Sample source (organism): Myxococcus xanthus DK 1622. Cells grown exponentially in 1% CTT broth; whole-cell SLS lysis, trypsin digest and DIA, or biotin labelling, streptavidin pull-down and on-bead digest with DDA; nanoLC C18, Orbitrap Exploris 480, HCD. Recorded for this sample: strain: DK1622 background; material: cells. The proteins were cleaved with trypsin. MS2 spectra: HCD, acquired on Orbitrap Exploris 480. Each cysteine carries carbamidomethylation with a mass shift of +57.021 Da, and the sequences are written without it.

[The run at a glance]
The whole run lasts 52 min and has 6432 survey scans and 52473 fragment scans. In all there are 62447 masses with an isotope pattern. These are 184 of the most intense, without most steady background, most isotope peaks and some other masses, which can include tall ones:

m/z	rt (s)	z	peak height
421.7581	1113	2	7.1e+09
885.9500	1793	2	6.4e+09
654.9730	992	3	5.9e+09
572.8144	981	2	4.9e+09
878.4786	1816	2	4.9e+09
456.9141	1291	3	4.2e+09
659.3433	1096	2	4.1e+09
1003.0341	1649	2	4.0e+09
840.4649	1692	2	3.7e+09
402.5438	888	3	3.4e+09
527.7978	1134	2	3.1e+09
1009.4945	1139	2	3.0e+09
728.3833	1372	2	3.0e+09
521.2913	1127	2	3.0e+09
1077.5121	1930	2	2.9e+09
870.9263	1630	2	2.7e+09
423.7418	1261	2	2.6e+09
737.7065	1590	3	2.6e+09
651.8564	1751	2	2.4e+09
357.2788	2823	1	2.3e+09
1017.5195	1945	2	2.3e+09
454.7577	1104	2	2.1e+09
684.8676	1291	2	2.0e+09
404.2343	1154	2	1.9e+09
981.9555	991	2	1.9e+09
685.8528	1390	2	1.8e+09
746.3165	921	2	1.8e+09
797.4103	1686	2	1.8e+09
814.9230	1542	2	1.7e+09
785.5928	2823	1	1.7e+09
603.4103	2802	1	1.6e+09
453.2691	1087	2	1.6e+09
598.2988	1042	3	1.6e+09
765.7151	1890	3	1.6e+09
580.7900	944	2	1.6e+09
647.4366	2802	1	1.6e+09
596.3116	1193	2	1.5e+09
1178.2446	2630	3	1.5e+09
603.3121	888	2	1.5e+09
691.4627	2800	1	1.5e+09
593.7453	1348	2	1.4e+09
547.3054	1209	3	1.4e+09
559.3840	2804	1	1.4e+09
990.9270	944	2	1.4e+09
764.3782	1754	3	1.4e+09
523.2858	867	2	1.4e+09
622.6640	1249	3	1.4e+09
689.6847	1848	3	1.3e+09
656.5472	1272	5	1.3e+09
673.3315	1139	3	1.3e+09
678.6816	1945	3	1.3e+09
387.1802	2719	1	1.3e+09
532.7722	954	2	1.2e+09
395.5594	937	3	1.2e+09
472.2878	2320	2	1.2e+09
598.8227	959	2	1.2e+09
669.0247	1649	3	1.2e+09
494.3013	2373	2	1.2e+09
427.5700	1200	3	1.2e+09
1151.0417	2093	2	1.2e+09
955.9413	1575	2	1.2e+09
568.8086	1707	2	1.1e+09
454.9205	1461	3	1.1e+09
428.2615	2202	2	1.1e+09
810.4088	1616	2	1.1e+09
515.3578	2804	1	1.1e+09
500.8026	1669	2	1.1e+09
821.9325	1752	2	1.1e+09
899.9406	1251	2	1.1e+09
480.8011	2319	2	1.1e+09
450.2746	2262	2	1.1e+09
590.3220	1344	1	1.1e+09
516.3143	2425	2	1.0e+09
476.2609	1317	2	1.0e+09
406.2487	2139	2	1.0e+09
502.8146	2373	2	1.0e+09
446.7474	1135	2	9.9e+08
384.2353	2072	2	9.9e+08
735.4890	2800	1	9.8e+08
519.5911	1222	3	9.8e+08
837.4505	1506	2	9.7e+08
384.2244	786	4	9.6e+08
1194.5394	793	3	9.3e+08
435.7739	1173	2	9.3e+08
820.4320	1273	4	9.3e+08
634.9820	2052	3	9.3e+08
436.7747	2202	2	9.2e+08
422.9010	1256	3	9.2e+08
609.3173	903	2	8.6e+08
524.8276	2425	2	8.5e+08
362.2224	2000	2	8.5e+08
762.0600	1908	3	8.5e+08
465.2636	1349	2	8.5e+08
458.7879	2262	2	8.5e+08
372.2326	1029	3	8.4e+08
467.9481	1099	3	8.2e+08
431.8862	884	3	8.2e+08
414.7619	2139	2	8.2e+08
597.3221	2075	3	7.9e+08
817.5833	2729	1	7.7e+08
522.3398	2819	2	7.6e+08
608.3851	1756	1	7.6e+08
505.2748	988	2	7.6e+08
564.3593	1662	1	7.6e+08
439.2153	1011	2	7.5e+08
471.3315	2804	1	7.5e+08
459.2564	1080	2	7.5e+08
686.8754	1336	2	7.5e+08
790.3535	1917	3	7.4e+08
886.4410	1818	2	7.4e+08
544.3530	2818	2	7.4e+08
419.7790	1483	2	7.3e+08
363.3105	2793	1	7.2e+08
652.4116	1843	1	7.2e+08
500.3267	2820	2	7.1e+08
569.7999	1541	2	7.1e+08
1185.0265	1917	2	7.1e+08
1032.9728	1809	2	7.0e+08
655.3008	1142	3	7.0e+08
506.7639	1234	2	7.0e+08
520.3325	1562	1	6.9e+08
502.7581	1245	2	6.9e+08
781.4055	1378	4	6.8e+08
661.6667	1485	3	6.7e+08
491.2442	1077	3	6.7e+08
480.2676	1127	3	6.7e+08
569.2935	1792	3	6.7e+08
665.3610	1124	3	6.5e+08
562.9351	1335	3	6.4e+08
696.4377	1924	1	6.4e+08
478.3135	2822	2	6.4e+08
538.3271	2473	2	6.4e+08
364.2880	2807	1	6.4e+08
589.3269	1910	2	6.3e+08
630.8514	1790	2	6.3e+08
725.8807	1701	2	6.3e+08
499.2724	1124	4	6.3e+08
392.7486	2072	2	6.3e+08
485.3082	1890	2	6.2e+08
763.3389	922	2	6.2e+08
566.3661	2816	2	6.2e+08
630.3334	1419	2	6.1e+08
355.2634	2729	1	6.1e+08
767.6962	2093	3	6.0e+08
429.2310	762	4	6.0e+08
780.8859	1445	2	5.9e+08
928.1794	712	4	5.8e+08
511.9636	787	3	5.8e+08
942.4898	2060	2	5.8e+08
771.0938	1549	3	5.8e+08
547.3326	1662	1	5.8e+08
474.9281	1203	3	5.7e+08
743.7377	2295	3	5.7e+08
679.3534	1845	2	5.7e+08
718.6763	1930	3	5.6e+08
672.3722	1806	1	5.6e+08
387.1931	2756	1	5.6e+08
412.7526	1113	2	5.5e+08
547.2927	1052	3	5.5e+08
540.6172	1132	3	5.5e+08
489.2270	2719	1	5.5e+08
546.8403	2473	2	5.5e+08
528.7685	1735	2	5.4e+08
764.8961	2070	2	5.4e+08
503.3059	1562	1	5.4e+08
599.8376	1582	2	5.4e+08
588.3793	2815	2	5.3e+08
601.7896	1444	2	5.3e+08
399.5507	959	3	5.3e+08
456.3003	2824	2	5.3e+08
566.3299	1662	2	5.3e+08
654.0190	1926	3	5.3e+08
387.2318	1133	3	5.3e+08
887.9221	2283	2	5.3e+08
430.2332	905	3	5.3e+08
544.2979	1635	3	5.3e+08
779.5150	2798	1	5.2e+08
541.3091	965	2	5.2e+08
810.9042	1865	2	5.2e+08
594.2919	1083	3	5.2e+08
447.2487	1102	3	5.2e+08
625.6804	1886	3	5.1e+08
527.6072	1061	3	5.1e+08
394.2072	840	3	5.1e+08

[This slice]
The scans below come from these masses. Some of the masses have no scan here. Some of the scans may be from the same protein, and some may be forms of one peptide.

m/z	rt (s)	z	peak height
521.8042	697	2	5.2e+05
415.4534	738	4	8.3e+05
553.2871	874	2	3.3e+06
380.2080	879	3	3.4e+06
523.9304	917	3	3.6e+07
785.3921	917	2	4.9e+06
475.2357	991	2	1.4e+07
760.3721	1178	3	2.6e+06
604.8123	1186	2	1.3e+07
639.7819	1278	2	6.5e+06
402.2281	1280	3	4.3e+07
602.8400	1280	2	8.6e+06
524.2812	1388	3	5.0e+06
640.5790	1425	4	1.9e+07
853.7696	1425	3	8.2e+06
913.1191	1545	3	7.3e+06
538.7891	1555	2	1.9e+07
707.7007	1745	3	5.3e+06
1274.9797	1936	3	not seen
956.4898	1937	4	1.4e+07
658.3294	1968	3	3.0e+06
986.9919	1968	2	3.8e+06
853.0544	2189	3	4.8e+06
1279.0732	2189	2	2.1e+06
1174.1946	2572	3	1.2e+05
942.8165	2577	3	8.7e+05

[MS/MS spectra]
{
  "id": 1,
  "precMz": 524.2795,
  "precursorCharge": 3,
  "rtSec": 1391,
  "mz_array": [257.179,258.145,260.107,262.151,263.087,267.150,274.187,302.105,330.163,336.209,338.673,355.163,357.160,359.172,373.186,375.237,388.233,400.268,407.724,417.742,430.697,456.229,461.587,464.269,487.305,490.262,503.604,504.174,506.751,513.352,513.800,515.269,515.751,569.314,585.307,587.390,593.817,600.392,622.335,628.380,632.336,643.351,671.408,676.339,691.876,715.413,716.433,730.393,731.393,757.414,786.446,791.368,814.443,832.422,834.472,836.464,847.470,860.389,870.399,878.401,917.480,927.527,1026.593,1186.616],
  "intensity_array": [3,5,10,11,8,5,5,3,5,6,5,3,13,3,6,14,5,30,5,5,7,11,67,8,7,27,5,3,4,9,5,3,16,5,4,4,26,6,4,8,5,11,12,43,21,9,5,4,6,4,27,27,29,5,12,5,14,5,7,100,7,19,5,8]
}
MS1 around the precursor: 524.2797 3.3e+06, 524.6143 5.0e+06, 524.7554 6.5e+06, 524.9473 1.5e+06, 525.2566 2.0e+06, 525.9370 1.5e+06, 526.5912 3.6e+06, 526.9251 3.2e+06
Ranking: {"TSPVCVLGEDIPKR": "firm, 99%"}
Fragment ions: 257.179 y(4)++; 258.145 a(3); 357.160 int PVC; 359.172 int VCV; 400.268 y(3); 407.724 y(7)++; 456.229 int PVCV; 461.587 y(12)+++; 464.269 y(8)++; 513.352 y(4); 513.800 y(9)++; 569.314 int PVCVL; 585.307 y(10)-NH3++; 593.817 y(10)++; 628.380 y(5); 643.351 y(11)++; 691.876 y(12)++; 757.414 y(6); 814.443 y(7); 927.527 y(8); 1026.593 y(9); 1186.616 y(10)
Probably mixed in: GLSDWDISR [z=2] - 262.151 y(2); 375.237 y(3); 490.262 y(4); 676.339 y(5); 791.368 y(6); 878.401 y(7)

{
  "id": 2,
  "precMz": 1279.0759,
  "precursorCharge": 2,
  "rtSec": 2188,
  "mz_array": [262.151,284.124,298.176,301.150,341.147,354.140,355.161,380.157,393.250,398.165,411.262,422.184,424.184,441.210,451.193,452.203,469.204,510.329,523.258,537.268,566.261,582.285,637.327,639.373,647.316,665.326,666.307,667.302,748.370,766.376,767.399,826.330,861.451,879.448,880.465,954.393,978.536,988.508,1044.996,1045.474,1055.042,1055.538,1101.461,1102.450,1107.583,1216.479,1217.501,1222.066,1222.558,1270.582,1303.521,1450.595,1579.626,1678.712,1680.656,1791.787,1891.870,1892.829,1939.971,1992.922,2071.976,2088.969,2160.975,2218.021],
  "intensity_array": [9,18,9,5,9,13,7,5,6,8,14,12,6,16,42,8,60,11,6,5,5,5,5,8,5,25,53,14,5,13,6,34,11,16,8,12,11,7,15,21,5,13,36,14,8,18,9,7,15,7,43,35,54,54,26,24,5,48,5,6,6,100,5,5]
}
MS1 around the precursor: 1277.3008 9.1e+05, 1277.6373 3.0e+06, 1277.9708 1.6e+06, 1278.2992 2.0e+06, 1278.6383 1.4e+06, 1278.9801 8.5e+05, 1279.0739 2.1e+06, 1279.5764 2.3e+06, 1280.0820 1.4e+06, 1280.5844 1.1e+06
Ranking: {"GGPEGAPVTIVEFSDFQCPFCSR": "firm, 99%"}
Fragment ions: 262.151 y(2); 284.124 int GPE; 298.176 int PVT; 341.147 b(4); 355.161 int PEGA; 380.157 b(5)-H2O; 398.165 b(5); 411.262 int PVTI; 422.184 y(3); 441.210 a(6); 451.193 b(6)-H2O; 469.204 b(6); 510.329 int PVTIV; 566.261 b(7); 639.373 int PVTIVE; 647.316 b(8)-H2O; 665.326 b(8); 666.307 y(5); 748.370 b(9)-H2O; 766.376 b(9); 826.330 y(6); 861.451 b(10)-H2O; 879.448 b(10); 954.393 y(7); 978.536 b(11); 1044.996 y(17)++; 1101.461 y(8); 1107.583 b(12); 1216.479 y(9); 1222.066 y(21)++; 1222.558 y(21)++ M+1; 1270.582 prec-NH3++; 1303.521 y(10); 1450.595 y(11); 1579.626 y(12); 1678.712 y(13); 1791.787 y(14); 1891.870 b(18); 1892.829 y(15); 2088.969 y(17)

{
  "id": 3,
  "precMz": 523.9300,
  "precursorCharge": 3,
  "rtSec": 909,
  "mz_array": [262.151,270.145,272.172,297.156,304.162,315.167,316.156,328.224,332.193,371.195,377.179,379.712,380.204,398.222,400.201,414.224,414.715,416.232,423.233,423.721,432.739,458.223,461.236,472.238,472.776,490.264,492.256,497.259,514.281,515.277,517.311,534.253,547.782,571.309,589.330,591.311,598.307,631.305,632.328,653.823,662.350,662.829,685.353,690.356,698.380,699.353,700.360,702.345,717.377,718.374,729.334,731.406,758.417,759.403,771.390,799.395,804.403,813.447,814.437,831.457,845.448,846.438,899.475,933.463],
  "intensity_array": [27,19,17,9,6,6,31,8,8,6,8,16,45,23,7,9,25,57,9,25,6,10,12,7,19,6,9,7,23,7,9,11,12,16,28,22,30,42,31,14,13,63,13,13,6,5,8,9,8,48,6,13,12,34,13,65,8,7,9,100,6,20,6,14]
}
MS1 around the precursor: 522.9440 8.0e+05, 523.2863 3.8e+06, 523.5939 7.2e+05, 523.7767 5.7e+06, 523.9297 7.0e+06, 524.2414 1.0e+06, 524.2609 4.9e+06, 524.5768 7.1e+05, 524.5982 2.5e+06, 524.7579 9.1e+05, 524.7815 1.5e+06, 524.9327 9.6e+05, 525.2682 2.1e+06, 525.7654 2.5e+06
Ranking: {"AEIDDKVPAPTEER": "good, 90%"}
Fragment ions: 304.162 y(2); 316.156 y(5)++; 400.201 y(7)++; 461.236 b(9)-H2O++; 534.253 y(4); 631.305 y(5); 685.353 y(12)++; 702.345 y(6); 771.390 b(7); 799.395 y(7)

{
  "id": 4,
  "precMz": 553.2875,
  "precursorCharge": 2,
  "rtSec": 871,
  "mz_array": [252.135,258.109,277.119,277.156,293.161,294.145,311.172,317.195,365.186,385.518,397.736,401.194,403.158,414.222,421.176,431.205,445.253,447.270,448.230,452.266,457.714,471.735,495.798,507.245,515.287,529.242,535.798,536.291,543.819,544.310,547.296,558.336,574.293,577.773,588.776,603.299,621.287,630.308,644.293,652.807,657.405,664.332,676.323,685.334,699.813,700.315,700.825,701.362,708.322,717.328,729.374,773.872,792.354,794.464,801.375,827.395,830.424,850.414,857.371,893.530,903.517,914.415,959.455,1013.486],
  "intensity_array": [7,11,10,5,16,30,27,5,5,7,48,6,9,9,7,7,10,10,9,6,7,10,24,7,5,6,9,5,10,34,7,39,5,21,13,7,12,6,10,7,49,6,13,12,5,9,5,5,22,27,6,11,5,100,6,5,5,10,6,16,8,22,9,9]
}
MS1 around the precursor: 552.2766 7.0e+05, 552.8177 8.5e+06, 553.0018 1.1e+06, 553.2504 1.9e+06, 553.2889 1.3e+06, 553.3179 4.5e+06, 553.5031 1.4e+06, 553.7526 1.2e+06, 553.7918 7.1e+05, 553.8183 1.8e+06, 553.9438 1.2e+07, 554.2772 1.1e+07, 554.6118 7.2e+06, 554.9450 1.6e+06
Ranking: {"RGLDGMVTEK": "good, 90%"}
Fragment ions: 365.186 b(7)++; 630.308 b(6); 664.332 y(6); 729.374 b(7); 830.424 b(8); 959.455 b(9)
Probably mixed in: NPVHVLQAAR [z=2] - 311.172 b(3); 317.195 y(3); 445.253 y(4); 448.230 b(4); 547.296 b(5); 558.336 y(5); 657.405 y(6); 794.464 y(7); 893.530 y(8)

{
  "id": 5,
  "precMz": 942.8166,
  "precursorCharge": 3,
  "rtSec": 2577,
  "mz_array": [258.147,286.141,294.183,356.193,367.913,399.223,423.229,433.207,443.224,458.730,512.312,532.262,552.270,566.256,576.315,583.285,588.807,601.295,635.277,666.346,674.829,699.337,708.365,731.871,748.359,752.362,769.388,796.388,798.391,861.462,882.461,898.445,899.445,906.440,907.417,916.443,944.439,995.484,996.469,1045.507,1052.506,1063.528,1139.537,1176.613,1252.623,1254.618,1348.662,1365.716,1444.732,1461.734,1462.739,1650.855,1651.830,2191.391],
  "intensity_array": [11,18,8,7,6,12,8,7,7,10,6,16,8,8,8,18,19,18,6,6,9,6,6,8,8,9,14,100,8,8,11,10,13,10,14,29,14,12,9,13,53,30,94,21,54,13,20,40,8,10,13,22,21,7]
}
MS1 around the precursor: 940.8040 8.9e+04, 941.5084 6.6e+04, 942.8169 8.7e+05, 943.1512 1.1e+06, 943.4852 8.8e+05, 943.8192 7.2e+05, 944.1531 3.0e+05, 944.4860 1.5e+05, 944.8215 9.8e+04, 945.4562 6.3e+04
Ranking: {"QAGVSGTPAFFIN(deam)GILLSGAQPFEEFK": "good, 95%"}
Fragment ions: 258.147 int LSG; 286.141 int IN(deam)G; 294.183 y(2); 356.193 b(4); 399.223 int IN(deam)GI; 423.229 y(3); 433.207 int FIN(deam)G; 443.224 b(5); 552.270 y(4); 576.315 int PAFFI; 583.285 b(7)-H2O; 601.295 b(7); 699.337 y(5); 752.362 b(9)-NH3; 769.388 b(9); 796.388 y(6); 882.461 y(16)++; 898.445 b(10)-H2O; 906.440 y(7)-H2O; 907.417 y(7)-NH3; 916.443 b(10); 995.484 y(8); 1045.507 b(11)-H2O; 1052.506 y(9); 1063.528 b(11); 1139.537 y(10); 1176.613 b(12); 1252.623 y(11); 1348.662 b(14); 1365.716 y(12); 1444.732 b(15)-NH3; 1461.734 b(15); 1462.739 b(15) M+1; 1650.855 y(15)

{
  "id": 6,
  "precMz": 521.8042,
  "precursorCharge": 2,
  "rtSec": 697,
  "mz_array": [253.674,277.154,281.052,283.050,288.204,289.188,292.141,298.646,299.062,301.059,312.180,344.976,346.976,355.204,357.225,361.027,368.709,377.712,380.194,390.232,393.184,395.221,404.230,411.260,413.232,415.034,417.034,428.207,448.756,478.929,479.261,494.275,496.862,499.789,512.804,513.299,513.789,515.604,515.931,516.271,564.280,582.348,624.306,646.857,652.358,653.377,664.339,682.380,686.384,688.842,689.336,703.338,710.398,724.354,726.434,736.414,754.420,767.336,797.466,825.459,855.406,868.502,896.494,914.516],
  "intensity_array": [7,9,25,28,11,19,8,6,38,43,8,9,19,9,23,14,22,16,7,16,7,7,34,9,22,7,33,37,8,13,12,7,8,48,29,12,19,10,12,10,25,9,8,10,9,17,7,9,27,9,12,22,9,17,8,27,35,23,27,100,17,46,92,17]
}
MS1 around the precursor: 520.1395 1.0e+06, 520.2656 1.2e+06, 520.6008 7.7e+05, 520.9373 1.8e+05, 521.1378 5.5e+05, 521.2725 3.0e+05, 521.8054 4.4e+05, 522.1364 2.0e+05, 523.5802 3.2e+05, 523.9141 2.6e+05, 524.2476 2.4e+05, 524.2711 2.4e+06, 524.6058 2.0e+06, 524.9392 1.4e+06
Ranking: unassigned

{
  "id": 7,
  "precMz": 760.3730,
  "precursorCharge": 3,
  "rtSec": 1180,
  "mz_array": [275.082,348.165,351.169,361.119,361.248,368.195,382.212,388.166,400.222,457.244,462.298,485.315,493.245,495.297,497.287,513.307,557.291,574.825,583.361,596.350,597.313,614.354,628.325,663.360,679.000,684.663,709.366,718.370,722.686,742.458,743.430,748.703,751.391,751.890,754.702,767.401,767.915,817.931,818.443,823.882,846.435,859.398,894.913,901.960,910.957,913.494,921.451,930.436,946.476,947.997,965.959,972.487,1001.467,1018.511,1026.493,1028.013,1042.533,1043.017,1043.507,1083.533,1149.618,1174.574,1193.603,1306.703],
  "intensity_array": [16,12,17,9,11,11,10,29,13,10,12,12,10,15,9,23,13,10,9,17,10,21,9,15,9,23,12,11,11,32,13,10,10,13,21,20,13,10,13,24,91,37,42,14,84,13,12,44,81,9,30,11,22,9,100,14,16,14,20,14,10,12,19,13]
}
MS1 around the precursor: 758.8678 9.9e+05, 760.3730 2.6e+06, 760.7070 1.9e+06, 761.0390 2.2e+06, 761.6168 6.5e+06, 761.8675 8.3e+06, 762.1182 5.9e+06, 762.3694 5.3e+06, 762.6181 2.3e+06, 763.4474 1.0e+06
Ranking: {"LNCAEGTVQLGSKEEGLSCVK": "firm, 99%"}
Fragment ions: 275.082 int NC; 361.119 int CAE; 388.166 b(3); 493.245 y(4); 663.360 y(6); 684.663 y(19)+++; 709.366 y(13)-NH3++; 754.702 prec-NH3+++; 767.401 y(14)++; 817.931 y(15)++; 846.435 y(16)++; 901.960 y(17)-H2O++; 910.957 y(17)++; 921.451 y(8); 946.476 y(18)++; 1026.493 y(19)++; 1083.533 y(20)++; 1193.603 y(11)

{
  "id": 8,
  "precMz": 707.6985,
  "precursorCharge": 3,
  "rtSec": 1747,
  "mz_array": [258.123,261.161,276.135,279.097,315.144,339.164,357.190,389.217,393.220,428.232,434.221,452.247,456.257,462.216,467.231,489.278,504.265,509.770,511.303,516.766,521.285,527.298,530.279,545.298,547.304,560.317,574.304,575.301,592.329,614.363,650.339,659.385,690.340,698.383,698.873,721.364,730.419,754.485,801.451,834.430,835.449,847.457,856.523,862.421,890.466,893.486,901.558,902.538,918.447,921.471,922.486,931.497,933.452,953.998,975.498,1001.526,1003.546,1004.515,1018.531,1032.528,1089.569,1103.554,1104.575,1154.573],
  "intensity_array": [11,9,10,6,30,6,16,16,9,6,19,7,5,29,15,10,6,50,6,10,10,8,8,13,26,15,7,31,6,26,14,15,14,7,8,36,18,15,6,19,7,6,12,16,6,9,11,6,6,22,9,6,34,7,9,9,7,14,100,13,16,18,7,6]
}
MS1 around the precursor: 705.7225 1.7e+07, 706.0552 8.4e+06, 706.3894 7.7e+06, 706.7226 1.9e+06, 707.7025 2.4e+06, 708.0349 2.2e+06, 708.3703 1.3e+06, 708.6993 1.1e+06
Ranking: {"YDQKPMVAVAPSLAEQFAR": "firm, 99%"}
Fragment ions: 276.135 int QF; 279.097 b(2); 393.220 y(3); 452.247 y(8)-H2O++; 467.231 b(8)++; 504.265 y(4)-NH3; 509.770 y(9)++; 516.766 b(9)++; 521.285 y(4); 545.298 y(10)++; 721.364 y(6); 834.430 y(7); 862.421 b(7); 921.471 y(8); 933.452 b(8); 1018.531 y(9); 1032.528 b(9); 1089.569 y(10); 1103.554 b(10)

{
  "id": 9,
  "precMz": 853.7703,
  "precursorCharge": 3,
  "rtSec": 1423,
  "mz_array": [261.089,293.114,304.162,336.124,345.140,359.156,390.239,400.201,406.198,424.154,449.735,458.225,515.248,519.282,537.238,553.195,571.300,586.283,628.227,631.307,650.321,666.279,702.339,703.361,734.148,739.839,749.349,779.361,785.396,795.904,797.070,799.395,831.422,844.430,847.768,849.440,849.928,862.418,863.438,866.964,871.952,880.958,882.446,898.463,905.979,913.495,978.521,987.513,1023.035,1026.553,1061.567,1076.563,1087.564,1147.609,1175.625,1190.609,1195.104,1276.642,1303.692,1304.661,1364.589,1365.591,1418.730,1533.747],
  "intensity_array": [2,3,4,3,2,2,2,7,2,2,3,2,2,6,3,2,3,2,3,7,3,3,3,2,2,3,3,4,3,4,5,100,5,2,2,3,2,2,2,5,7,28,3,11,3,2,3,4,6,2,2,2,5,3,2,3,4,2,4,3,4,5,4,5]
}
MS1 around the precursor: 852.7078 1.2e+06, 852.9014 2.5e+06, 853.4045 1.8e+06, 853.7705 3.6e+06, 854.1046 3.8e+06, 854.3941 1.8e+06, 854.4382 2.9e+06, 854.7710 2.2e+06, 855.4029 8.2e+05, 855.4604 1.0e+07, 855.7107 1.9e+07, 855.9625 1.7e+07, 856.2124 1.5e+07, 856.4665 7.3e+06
Relative to scan 3, this peptide measures about 989.52 Da heavier. Shared peaks include that scan's y(2), y(5), y(6), y(7) and y(7)++.
Ranking: {"GLSQEAYLKAEIDDKVPAPTEER": "firm, 99%"}
Fragment ions: 304.162 y(2); 345.140 int SQE; 359.156 int DDK; 400.201 y(7)++; 449.735 y(8)++; 458.225 int LSQE; 515.248 b(5); 571.300 y(10)++; 586.283 b(6); 631.307 y(5); 702.339 y(6); 749.349 b(7); 785.396 y(14)++; 797.070 y(21)+++; 799.395 y(7); 831.422 b(15)++; 844.430 b(8)-H2O; 847.768 prec-H2O+++; 849.440 y(15)++; 862.418 b(8); 871.952 b(16)-H2O++; 880.958 b(16)++; 898.463 y(8); 905.979 y(16)++; 978.521 y(17)-H2O++; 987.513 y(17)++; 1023.035 y(18)++; 1026.553 y(9); 1061.567 b(10); 1087.564 y(19)++; 1190.609 b(11); 1195.104 y(21)++; 1303.692 b(12); 1418.730 b(13); 1533.747 b(14)

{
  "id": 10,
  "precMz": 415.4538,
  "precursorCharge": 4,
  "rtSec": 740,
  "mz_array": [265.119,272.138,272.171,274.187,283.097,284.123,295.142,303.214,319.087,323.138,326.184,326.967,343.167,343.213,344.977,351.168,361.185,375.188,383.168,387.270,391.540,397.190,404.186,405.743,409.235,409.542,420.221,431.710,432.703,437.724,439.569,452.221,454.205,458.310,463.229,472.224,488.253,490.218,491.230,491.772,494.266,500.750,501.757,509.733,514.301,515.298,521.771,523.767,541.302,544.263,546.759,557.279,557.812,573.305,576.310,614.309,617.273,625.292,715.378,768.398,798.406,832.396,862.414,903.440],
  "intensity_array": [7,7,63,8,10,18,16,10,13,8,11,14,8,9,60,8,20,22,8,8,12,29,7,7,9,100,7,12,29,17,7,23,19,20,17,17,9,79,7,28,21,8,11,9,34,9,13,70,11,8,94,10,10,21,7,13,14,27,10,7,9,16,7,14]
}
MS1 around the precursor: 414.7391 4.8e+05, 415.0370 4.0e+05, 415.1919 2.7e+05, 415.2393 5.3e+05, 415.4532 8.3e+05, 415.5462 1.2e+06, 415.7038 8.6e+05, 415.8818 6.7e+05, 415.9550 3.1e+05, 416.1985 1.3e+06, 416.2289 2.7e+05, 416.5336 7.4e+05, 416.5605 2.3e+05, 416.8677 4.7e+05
Ranking: {"TSHGAYVEYHPNGVK": "good, 90%"}
Fragment ions: 326.184 y(6)++; 383.168 b(4); 454.205 b(5); 463.229 y(8)-H2O++; 514.301 y(5); 521.771 y(9)++; 617.273 b(6)

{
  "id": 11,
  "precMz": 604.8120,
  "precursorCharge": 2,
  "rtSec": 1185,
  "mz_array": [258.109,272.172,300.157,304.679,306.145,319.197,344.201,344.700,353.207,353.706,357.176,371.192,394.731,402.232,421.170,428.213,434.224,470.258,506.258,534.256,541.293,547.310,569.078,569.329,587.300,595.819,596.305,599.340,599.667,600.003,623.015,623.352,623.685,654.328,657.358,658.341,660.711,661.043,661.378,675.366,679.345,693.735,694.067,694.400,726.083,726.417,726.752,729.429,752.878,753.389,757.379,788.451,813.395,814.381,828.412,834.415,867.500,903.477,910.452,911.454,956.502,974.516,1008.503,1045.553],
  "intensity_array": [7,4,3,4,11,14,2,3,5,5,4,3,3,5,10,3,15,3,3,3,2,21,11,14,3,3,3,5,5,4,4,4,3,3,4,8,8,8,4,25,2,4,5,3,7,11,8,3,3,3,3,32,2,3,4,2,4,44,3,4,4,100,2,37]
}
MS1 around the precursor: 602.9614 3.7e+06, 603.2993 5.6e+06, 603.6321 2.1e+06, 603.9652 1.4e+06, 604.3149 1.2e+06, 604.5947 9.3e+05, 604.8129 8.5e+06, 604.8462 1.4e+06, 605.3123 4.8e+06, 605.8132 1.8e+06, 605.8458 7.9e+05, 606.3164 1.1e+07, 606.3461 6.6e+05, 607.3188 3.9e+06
Ranking: {"YAADLQLDTAK": "firm, 99%"}
Fragment ions: 258.109 int AAD; 300.157 int ADL; 306.145 b(3); 319.197 y(3); 357.176 int DLQ; 371.192 int AADL; 394.731 y(7)++; 421.170 b(4); 428.213 int ADLQ; 434.224 y(4); 470.258 int DLQL; 506.258 a(5); 534.256 b(5); 547.310 y(5); 657.358 y(6)-H2O; 658.341 y(6)-NH3; 675.366 y(6); 788.451 y(7); 903.477 y(8); 956.502 y(9)-H2O; 974.516 y(9); 1045.553 y(10)

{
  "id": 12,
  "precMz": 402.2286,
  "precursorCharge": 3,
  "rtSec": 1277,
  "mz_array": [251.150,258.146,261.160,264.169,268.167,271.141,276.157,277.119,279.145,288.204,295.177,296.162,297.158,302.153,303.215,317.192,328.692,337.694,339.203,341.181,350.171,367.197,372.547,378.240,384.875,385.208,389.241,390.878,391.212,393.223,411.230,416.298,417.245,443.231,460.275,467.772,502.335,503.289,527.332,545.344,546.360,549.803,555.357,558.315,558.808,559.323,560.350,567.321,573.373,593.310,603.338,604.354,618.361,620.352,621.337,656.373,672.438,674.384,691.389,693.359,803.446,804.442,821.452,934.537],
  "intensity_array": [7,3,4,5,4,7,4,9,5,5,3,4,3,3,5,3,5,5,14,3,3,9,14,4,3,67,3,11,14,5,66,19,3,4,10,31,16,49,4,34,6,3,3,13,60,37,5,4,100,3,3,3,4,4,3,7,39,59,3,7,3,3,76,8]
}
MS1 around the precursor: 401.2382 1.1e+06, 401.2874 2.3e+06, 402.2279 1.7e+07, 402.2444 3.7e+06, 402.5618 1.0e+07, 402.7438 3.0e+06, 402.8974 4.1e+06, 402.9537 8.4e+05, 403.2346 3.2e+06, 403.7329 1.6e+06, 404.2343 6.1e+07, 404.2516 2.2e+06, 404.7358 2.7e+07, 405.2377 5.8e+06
Ranking: {"AQALFEELRK": "firm, 99%"}
Fragment ions: 261.160 int LF; 264.169 y(4)-H2O++; 271.141 b(3); 277.119 int FE; 303.215 y(2); 328.692 y(5)-H2O++; 337.694 y(5)++; 367.197 b(4)-NH3; 411.230 y(6)++; 416.298 y(3); 467.772 y(7)++; 503.289 y(8)++; 527.332 y(4)-H2O; 545.344 y(4); 558.315 y(9)-H2O++; 558.808 y(9)-NH3++; 567.321 y(9)++; 656.373 y(5)-H2O; 674.384 y(5); 803.446 y(6)-H2O; 821.452 y(6); 934.537 y(7)

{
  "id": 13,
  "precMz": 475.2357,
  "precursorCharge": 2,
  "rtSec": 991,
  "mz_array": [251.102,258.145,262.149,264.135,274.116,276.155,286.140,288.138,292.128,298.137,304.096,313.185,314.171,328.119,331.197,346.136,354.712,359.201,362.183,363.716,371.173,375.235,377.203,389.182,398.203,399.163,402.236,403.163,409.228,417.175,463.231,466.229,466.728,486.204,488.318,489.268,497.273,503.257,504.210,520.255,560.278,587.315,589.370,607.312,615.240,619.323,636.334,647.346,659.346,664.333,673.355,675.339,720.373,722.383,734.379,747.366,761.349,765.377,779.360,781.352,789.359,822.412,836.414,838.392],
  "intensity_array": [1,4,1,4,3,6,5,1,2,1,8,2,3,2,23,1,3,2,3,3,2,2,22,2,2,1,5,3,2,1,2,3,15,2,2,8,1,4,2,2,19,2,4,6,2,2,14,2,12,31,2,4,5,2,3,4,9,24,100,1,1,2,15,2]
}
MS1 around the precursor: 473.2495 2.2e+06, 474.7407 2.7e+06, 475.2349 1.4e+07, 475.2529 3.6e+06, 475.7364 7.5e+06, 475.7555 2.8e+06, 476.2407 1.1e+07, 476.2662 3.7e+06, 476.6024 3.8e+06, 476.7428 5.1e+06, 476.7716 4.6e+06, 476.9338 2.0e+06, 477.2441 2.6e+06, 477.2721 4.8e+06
Ranking: {"GLDGMVTEK": "firm, 99%"}
Fragment ions: 258.145 a(3); 276.155 y(2); 286.140 b(3); 288.138 int GMV; 304.096 int DGM; 377.203 y(3); 389.182 int GMVT; 403.163 int DGMV; 466.229 prec-H2O++; 466.728 prec-NH3++; 607.312 y(5); 664.333 y(6); 761.349 y(7)-H2O; 779.360 y(7)

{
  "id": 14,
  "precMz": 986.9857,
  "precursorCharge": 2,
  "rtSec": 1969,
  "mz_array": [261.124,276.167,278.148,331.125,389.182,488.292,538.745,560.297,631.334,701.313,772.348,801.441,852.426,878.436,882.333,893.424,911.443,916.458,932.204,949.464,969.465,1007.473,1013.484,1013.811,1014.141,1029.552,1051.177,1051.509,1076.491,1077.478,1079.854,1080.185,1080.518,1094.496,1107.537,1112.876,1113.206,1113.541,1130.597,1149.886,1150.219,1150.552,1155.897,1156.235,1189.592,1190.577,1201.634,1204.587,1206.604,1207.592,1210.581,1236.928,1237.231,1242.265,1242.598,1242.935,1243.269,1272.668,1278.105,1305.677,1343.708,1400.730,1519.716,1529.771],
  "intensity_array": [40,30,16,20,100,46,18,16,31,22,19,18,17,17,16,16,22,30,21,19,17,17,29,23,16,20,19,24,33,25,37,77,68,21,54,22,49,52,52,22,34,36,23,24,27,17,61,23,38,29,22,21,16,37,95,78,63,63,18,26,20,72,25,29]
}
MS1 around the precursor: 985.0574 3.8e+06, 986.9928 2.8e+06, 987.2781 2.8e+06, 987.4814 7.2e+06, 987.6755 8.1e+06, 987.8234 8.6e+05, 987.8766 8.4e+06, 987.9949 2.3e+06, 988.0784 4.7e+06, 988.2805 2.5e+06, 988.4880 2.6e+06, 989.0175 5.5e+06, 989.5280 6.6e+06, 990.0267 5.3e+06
Ranking: {"ASGDLEGAAATLDAVAWQAR": "firm, 99%"}
Fragment ions: 331.125 b(4); 560.297 y(4); 631.334 y(5); 701.313 b(8); 772.348 b(9); 801.441 y(7); 916.458 y(8); 1029.552 y(9); 1130.597 y(10); 1201.634 y(11); 1272.668 y(12); 1343.708 y(13); 1400.730 y(14); 1529.771 y(15)

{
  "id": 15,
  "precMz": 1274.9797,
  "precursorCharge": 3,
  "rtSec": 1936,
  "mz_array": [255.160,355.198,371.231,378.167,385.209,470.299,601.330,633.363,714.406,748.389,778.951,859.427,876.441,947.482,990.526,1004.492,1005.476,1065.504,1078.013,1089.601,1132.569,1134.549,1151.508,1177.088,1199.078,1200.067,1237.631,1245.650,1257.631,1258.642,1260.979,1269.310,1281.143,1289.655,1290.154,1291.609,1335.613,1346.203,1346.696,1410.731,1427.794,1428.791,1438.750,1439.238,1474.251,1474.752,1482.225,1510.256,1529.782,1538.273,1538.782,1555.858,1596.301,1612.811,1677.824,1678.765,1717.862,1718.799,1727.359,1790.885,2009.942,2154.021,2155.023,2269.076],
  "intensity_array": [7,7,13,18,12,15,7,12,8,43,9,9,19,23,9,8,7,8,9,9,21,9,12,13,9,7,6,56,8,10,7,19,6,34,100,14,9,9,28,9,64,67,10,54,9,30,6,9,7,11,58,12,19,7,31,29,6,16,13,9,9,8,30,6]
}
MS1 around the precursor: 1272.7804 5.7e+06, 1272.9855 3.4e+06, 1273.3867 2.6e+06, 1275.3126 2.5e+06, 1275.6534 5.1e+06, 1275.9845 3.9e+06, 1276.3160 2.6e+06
Ranking: {"IKEVYDGAAGQLPEGSTYEQMKPQIVEFLTQQPK": "good, 90%"}
Fragment ions: 355.198 y(3)-NH3; 371.231 b(3); 378.167 int VYD; 470.299 b(4); 601.330 y(5); 633.363 b(5); 714.406 y(6); 748.389 b(6); 859.427 b(8)-NH3; 876.441 b(8); 947.482 b(9); 990.526 y(8); 1004.492 b(10); 1089.601 y(9); 1132.569 b(11); 1134.549 b(21)++; 1245.650 b(12); 1269.310 prec-NH3+++; 1281.143 y(22)-NH3++; 1289.655 y(22)++; 1290.154 y(22)++ M+1; 1346.203 y(23)++; 1346.696 y(23)++ M+1; 1427.794 y(12); 1428.791 y(12) M+1; 1438.750 y(25)++; 1474.251 y(26)++; 1474.752 y(26)++ M+1; 1529.782 y(28)-NH3++; 1538.273 y(28)++; 1555.858 y(13); 1717.862 b(31)-NH3++

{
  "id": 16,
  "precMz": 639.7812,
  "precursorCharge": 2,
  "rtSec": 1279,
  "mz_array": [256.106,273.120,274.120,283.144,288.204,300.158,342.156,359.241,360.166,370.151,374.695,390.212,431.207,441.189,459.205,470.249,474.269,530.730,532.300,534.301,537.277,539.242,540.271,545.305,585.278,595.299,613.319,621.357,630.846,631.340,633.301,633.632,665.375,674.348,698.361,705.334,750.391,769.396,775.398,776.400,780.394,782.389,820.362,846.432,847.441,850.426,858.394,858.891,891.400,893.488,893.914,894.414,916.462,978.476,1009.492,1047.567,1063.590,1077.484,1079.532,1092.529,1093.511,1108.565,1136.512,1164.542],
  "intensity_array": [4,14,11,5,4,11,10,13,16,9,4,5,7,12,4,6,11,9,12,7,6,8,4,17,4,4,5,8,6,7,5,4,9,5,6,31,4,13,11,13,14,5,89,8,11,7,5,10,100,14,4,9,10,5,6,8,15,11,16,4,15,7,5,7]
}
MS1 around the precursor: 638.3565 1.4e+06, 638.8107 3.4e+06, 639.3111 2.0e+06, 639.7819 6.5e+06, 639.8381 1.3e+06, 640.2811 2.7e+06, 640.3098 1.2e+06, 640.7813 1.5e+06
Ranking: {"GGSWADCADALR": "firm, 99%"}
Fragment ions: 256.106 int SW-H2O; 274.120 int SW; 288.204 y(2); 300.158 int DAL; 359.241 y(3); 370.151 b(4)-H2O; 431.207 a(5); 441.189 b(5)-H2O; 459.205 b(5); 474.269 y(4); 530.730 y(9)-NH3++; 539.242 y(9)++; 545.305 y(5); 705.334 y(6); 820.362 y(7); 891.400 y(8); 1077.484 y(9)

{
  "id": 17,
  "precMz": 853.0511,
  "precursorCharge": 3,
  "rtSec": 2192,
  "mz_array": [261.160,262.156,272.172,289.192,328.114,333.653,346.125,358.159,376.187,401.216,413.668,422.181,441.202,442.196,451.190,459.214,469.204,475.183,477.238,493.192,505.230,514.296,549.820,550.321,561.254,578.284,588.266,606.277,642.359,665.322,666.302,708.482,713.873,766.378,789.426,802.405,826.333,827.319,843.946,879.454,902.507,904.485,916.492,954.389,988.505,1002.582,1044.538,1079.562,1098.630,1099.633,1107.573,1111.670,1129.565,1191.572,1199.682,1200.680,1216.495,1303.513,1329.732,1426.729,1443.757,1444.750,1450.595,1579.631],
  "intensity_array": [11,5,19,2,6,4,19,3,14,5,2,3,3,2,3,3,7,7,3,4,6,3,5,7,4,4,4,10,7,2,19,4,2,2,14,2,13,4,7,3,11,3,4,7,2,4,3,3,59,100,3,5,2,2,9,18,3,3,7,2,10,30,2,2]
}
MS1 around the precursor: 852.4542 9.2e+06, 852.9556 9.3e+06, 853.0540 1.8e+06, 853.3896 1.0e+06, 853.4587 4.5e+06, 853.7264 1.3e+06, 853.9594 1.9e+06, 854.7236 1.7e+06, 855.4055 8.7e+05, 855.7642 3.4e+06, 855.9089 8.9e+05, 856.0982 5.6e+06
The same neutral mass as scan 2, in a different charge state and at about the same time. Shared peaks include scan 2's y(3), y(5), y(6), y(7), y(9), y(10), y(11) and y(12).
Ranking: {"GGPEGAPVTIVEFSDFQCPFCSR": "good, 90%"}
Fragment ions: 333.653 y(5)++; 413.668 y(6)++; 422.181 y(3); 451.190 b(6)-H2O; 469.204 b(6); 665.322 b(8); 666.302 y(5); 766.378 b(9); 826.333 y(6); 879.454 b(10); 954.389 y(7); 1107.573 b(12); 1216.495 y(9); 1303.513 y(10); 1450.595 y(11); 1579.631 y(12)
Probably mixed in: FIDETPVLFQLEPR [z=2] - 261.160 b(2); 272.172 y(2); 376.187 b(3); 401.216 y(3); 505.230 b(4); 514.296 y(4); 606.277 b(5); 642.359 y(5); 789.426 y(6); 902.507 y(7); 1098.630 y(9); 1199.682 y(10)

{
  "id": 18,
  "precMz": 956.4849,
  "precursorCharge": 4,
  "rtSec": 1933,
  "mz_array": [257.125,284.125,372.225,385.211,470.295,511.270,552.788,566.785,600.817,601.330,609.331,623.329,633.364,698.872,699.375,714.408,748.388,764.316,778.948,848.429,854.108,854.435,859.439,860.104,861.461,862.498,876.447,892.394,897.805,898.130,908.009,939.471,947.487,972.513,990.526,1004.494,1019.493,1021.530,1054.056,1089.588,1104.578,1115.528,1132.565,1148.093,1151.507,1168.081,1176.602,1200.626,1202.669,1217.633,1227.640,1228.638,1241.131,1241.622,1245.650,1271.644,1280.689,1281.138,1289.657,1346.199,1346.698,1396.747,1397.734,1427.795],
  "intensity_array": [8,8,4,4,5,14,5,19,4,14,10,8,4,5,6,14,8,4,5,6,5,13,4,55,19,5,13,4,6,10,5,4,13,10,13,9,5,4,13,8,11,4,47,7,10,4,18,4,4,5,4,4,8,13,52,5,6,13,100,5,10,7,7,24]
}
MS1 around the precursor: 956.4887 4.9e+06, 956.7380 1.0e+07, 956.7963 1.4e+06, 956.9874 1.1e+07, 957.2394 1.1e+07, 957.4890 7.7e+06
Same neutral mass as scan 15, in a different charge state and at about the same time. Recurring here: that scan's b(12), y(5), y(6), y(8), y(9), y(12), y(22)++ and y(23)++.
Ranking: {"IKEVYDGAAGQLPEGSTYEQMKPQIVEFLTQQPK": "firm, 99%"}
Fragment ions: 257.125 int QQ; 284.125 int PEG; 372.225 y(3); 470.295 b(4); 566.785 b(11)++; 601.330 y(5); 623.329 b(12)++; 633.364 b(5); 714.408 y(6); 748.388 b(6); 860.104 y(22)+++; 876.447 b(8); 897.805 y(23)+++; 908.009 y(15)++; 947.487 b(9); 972.513 y(16)++; 990.526 y(8); 1004.494 b(10); 1054.056 y(17)++; 1089.588 y(9); 1104.578 y(18)++; 1115.528 b(11)-NH3; 1132.565 b(11); 1148.093 y(19)++; 1168.081 y(20)-NH3++; 1176.602 y(20)++; 1202.669 y(10); 1227.640 b(12)-H2O; 1228.638 b(12)-NH3; 1241.131 y(21)++; 1241.622 y(21)++ M+1; 1245.650 b(12); 1281.138 y(22)-NH3++; 1289.657 y(22)++; 1346.199 y(23)++; 1346.698 y(23)++ M+1; 1427.795 y(12)

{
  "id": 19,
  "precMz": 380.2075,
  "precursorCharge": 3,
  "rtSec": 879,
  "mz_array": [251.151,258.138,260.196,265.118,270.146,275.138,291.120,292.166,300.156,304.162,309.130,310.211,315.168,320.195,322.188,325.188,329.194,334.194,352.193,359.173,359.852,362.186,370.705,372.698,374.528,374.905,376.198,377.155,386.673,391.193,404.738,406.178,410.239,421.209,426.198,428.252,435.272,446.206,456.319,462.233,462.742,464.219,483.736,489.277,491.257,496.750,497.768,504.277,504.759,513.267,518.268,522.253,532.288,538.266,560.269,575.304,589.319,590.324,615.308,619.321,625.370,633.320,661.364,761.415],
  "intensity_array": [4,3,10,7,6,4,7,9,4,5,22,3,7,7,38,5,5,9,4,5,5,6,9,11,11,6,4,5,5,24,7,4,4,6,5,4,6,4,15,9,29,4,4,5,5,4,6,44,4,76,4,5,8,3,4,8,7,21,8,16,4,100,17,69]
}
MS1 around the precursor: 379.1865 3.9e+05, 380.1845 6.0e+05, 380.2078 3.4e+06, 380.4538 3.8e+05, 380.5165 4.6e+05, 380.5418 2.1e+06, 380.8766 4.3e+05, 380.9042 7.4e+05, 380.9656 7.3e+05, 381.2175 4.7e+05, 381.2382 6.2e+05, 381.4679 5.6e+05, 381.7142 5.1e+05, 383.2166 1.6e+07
Ranking: {"ITYKELSER": "firm, 99%"}
Fragment ions: 265.118 int TY; 292.166 int YK; 304.162 y(2); 372.698 y(6)-NH3++; 374.528 prec-NH3+++; 391.193 y(3); 421.209 int YKE; 462.742 y(7)++; 504.277 y(4); 513.267 y(8)++; 522.253 int TYKE; 615.308 y(5)-H2O; 633.320 y(5); 761.415 y(6)

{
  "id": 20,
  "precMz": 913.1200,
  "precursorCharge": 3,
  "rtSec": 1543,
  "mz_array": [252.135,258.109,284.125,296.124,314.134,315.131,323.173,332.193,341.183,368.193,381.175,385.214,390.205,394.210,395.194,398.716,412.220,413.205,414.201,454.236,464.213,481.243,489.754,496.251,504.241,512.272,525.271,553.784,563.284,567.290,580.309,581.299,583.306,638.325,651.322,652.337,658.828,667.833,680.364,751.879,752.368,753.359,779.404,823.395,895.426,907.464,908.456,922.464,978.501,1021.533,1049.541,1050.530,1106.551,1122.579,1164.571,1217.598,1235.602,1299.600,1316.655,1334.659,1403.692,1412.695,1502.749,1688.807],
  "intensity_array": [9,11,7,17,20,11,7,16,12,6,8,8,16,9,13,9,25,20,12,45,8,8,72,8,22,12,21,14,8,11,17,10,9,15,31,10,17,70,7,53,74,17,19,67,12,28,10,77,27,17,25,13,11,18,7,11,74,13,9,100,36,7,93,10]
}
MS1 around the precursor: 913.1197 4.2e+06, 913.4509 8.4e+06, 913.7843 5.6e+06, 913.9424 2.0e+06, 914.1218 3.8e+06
Ranking: {"APATAPAAQQAAGEPAPDTVVATFGDGQK": "firm, 99%"}
Fragment ions: 258.109 int AGE; 284.125 int GEP; 296.124 int PDT-H2O; 314.134 int PDT; 323.173 b(4)-H2O; 332.193 y(3); 341.183 b(4); 368.193 int PAAQ; 381.175 int PAPD; 394.210 b(5)-H2O; 395.194 int EPAP; 412.220 b(5); 413.205 int PDTV; 496.251 int PAAQQ; 504.241 y(5); 512.272 int PDTVV; 567.290 int PAAQQA; 580.309 b(7); 583.306 int PDTVVA; 658.828 y(13)-H2O++; 667.833 y(13)++; 751.879 y(15)++; 779.404 b(9); 823.395 y(8); 907.464 b(10); 922.464 y(9); 978.501 b(11); 1021.533 y(10); 1049.541 b(12); 1106.551 b(13); 1122.579 y(11); 1217.598 b(14)-H2O; 1235.602 b(14); 1316.655 y(13)-H2O; 1334.659 y(13); 1403.692 b(16); 1502.749 y(15); 1688.807 y(17)

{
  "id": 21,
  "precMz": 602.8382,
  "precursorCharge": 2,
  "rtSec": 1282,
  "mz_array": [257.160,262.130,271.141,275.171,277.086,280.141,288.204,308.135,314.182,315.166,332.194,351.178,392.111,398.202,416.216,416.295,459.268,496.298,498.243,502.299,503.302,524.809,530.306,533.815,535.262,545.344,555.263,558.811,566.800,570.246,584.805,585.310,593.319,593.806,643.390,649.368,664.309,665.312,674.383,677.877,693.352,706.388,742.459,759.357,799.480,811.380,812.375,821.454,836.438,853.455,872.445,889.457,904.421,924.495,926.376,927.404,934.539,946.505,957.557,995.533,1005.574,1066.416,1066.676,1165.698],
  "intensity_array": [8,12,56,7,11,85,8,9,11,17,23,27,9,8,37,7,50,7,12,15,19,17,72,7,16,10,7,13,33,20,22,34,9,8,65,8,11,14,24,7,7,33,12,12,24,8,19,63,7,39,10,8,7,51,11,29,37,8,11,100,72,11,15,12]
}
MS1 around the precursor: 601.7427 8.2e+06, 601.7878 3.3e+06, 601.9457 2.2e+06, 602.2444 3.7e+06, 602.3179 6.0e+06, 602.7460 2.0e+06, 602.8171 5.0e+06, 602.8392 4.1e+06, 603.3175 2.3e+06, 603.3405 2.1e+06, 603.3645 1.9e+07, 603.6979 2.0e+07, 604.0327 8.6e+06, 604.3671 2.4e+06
The same neutral mass as scan 12, at another charge and at about the same time. The peaks in common include that scan's b(3), y(3), y(4), y(5), y(6) and y(7).
Ranking: {"AQALFEELRK": "firm, 99%"}
Fragment ions: 271.141 b(3); 416.295 y(3); 545.344 y(4); 558.811 y(9)-NH3++; 674.383 y(5); 821.454 y(6); 934.539 y(7); 1005.574 y(8)
Probably mixed in: AHAAFGFGLQGK [z=2] - 280.141 b(3); 332.194 y(3); 351.178 b(4); 502.299 y(5); 649.368 y(6); 706.388 y(7); 759.357 b(8); 853.455 y(8); 872.445 b(9); 924.495 y(9); 995.533 y(10)

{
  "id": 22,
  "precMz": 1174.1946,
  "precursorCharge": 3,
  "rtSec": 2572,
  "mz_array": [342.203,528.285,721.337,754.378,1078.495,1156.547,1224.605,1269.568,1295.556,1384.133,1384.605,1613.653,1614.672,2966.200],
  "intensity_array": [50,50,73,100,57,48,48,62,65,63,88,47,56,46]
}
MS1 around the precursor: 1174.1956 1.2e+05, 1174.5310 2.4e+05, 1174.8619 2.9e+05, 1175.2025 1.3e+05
Ranking: {"LLDWPEPPEFPTDEQLDGFTDSFAYFNDSK": "tentative, 60%"}
Fragment ions: 342.203 b(3); 528.285 b(4); 754.378 b(6); 1078.495 y(9); 1224.605 b(10); 1384.133 y(24)++; 1613.653 y(14)

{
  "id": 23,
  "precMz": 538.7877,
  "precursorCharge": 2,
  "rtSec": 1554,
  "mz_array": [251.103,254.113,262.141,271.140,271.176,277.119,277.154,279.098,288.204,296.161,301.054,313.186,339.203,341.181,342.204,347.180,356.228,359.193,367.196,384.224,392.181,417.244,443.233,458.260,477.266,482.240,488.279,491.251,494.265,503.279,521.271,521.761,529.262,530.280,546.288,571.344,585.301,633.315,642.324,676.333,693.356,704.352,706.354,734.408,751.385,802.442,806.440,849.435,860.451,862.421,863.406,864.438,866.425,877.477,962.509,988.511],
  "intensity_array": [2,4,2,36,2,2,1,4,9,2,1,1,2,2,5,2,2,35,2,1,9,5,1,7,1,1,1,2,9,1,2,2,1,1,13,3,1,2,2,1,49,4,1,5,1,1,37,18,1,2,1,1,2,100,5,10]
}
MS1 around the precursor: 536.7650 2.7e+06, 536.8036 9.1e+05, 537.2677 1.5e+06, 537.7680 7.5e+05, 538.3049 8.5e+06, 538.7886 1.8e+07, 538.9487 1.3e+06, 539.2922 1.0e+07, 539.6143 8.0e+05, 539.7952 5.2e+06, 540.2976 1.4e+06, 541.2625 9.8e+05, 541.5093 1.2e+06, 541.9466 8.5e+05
Against scan 21, the neutral mass is about 128.10 Da lighter. Recurring here: scan 21's b(3). Shifted by that mass: scan 21's y(4) to 417.244 (y(3) here), y(5) to 546.288 (y(4) here), y(6) to 693.356 (y(5) here), y(7) to 806.440 (y(6) here), y(8) to 877.477 (y(7) here).
Ranking: {"AQALFEELR": "good, 90%"}
Fragment ions: 254.113 b(3)-NH3; 271.140 b(3); 271.176 y(2)-NH3; 277.119 int FE; 288.204 y(2); 313.186 int QAL; 347.180 y(5)++; 356.228 a(4); 367.196 b(4)-NH3; 384.224 b(4); 417.244 y(3); 494.265 y(8)-H2O++; 529.262 y(4)-NH3; 530.280 prec-NH3++; 546.288 y(4); 642.324 b(6)-H2O; 676.333 y(5)-NH3; 693.356 y(5); 806.440 y(6); 860.451 y(7)-NH3; 877.477 y(7); 988.511 y(8)-NH3
Probably mixed in: LLDYIVPDK [z=2] - 262.141 y(2); 342.204 b(3); 359.193 y(3); 458.260 y(4); 571.344 y(5); 734.408 y(6); 849.435 y(7)

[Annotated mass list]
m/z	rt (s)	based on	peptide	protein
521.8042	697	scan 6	unassigned	-
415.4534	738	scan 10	TSHGAYVEYHPNGVK	MORN variant repeat protein (Q1D2V5)
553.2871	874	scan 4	RGLDGMVTEK	Lipoprotein (Q1D2K1)
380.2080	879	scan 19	ITYKELSER	Lipoprotein (Q1D2K1)
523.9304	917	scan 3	AEIDDKVPAPTEER	Lipoprotein (Q1D2K1)
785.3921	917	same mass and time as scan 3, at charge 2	AEIDDKVPAPTEER	Lipoprotein (Q1D2K1)
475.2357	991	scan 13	GLDGMVTEK	Lipoprotein (Q1D2K1)
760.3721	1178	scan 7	LNCAEGTVQLGSKEEGLSCVK	MORN variant repeat protein (Q1D2V5)
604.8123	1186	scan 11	YAADLQLDTAK	Lipoprotein (Q1D2K1)
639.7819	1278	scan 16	GGSWADCADALR	Sulfatase-modifying factor enzyme-like domain-containing protein (Q1D6S1)
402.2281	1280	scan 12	AQALFEELRK	Lipoprotein (Q1D2K1)
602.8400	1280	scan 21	AQALFEELRK	Lipoprotein (Q1D2K1)
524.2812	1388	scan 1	TSPVCVLGEDIPKR	Sulfatase-modifying factor enzyme-like domain-containing protein (Q1D6S1)
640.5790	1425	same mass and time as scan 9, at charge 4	GLSQEAYLKAEIDDKVPAPTEER	Lipoprotein (Q1D2K1)
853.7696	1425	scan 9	GLSQEAYLKAEIDDKVPAPTEER	Lipoprotein (Q1D2K1)
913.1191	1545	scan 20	APATAPAAQQAAGEPAPDTVVATFGDGQK	Lipoprotein (Q1D2K1)
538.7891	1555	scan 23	AQALFEELR	Lipoprotein (Q1D2K1)
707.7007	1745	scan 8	YDQKPMVAVAPSLAEQFAR	Sulfatase-modifying factor enzyme-like domain-containing protein (Q1D6S1)
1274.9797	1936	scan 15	IKEVYDGAAGQLPEGSTYEQMKPQIVEFLTQQPK	Lipoprotein (Q1D2K1)
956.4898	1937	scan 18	IKEVYDGAAGQLPEGSTYEQMKPQIVEFLTQQPK	Lipoprotein (Q1D2K1)
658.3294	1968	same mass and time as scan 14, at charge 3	ASGDLEGAAATLDAVAWQAR	Sulfatase-modifying factor enzyme-like domain-containing protein (Q1D6S1)
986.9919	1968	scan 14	ASGDLEGAAATLDAVAWQAR	Sulfatase-modifying factor enzyme-like domain-containing protein (Q1D6S1)
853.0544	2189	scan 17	GGPEGAPVTIVEFSDFQCPFCSR	Lipoprotein (Q1D2K1)
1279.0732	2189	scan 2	GGPEGAPVTIVEFSDFQCPFCSR	Lipoprotein (Q1D2K1)
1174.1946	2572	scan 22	LLDWPEPPEFPTDEQLDGFTDSFAYFNDSK (uncertain)	Sulfatase-modifying factor enzyme-like domain-containing protein (Q1D6S1), if the peptide is right
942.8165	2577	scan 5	QAGVSGTPAFFIN(deam)GILLSGAQPFEEFK	Lipoprotein (Q1D2K1)

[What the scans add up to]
- Scans 1, 8, 14 and 16: 4 peptides of Sulfatase-modifying factor enzyme-like domain-containing protein (MXAN_3455, Q1D6S1). These scans cover residues 16-35, 184-202, 293-306 and 312-323 of its 349 residues. Scan 22 may belong here too.
- Scans 2, 3, 4, 5, 9, 11, 12, 13, 15, 17, 18, 19, 20, 21 and 23: 12 peptides of Lipoprotein (MXAN_4966, Q1D2K1). These scans cover residues 27-64, 82-91, 101-157, 161-170, 199-221, 290-300 and 323-349 of its 361 residues.
- Scans 7 and 10: 2 peptides of MORN variant repeat protein (MXAN_4859, Q1D2V5). These scans cover residues 30-50 and 59-73 of its 160 residues.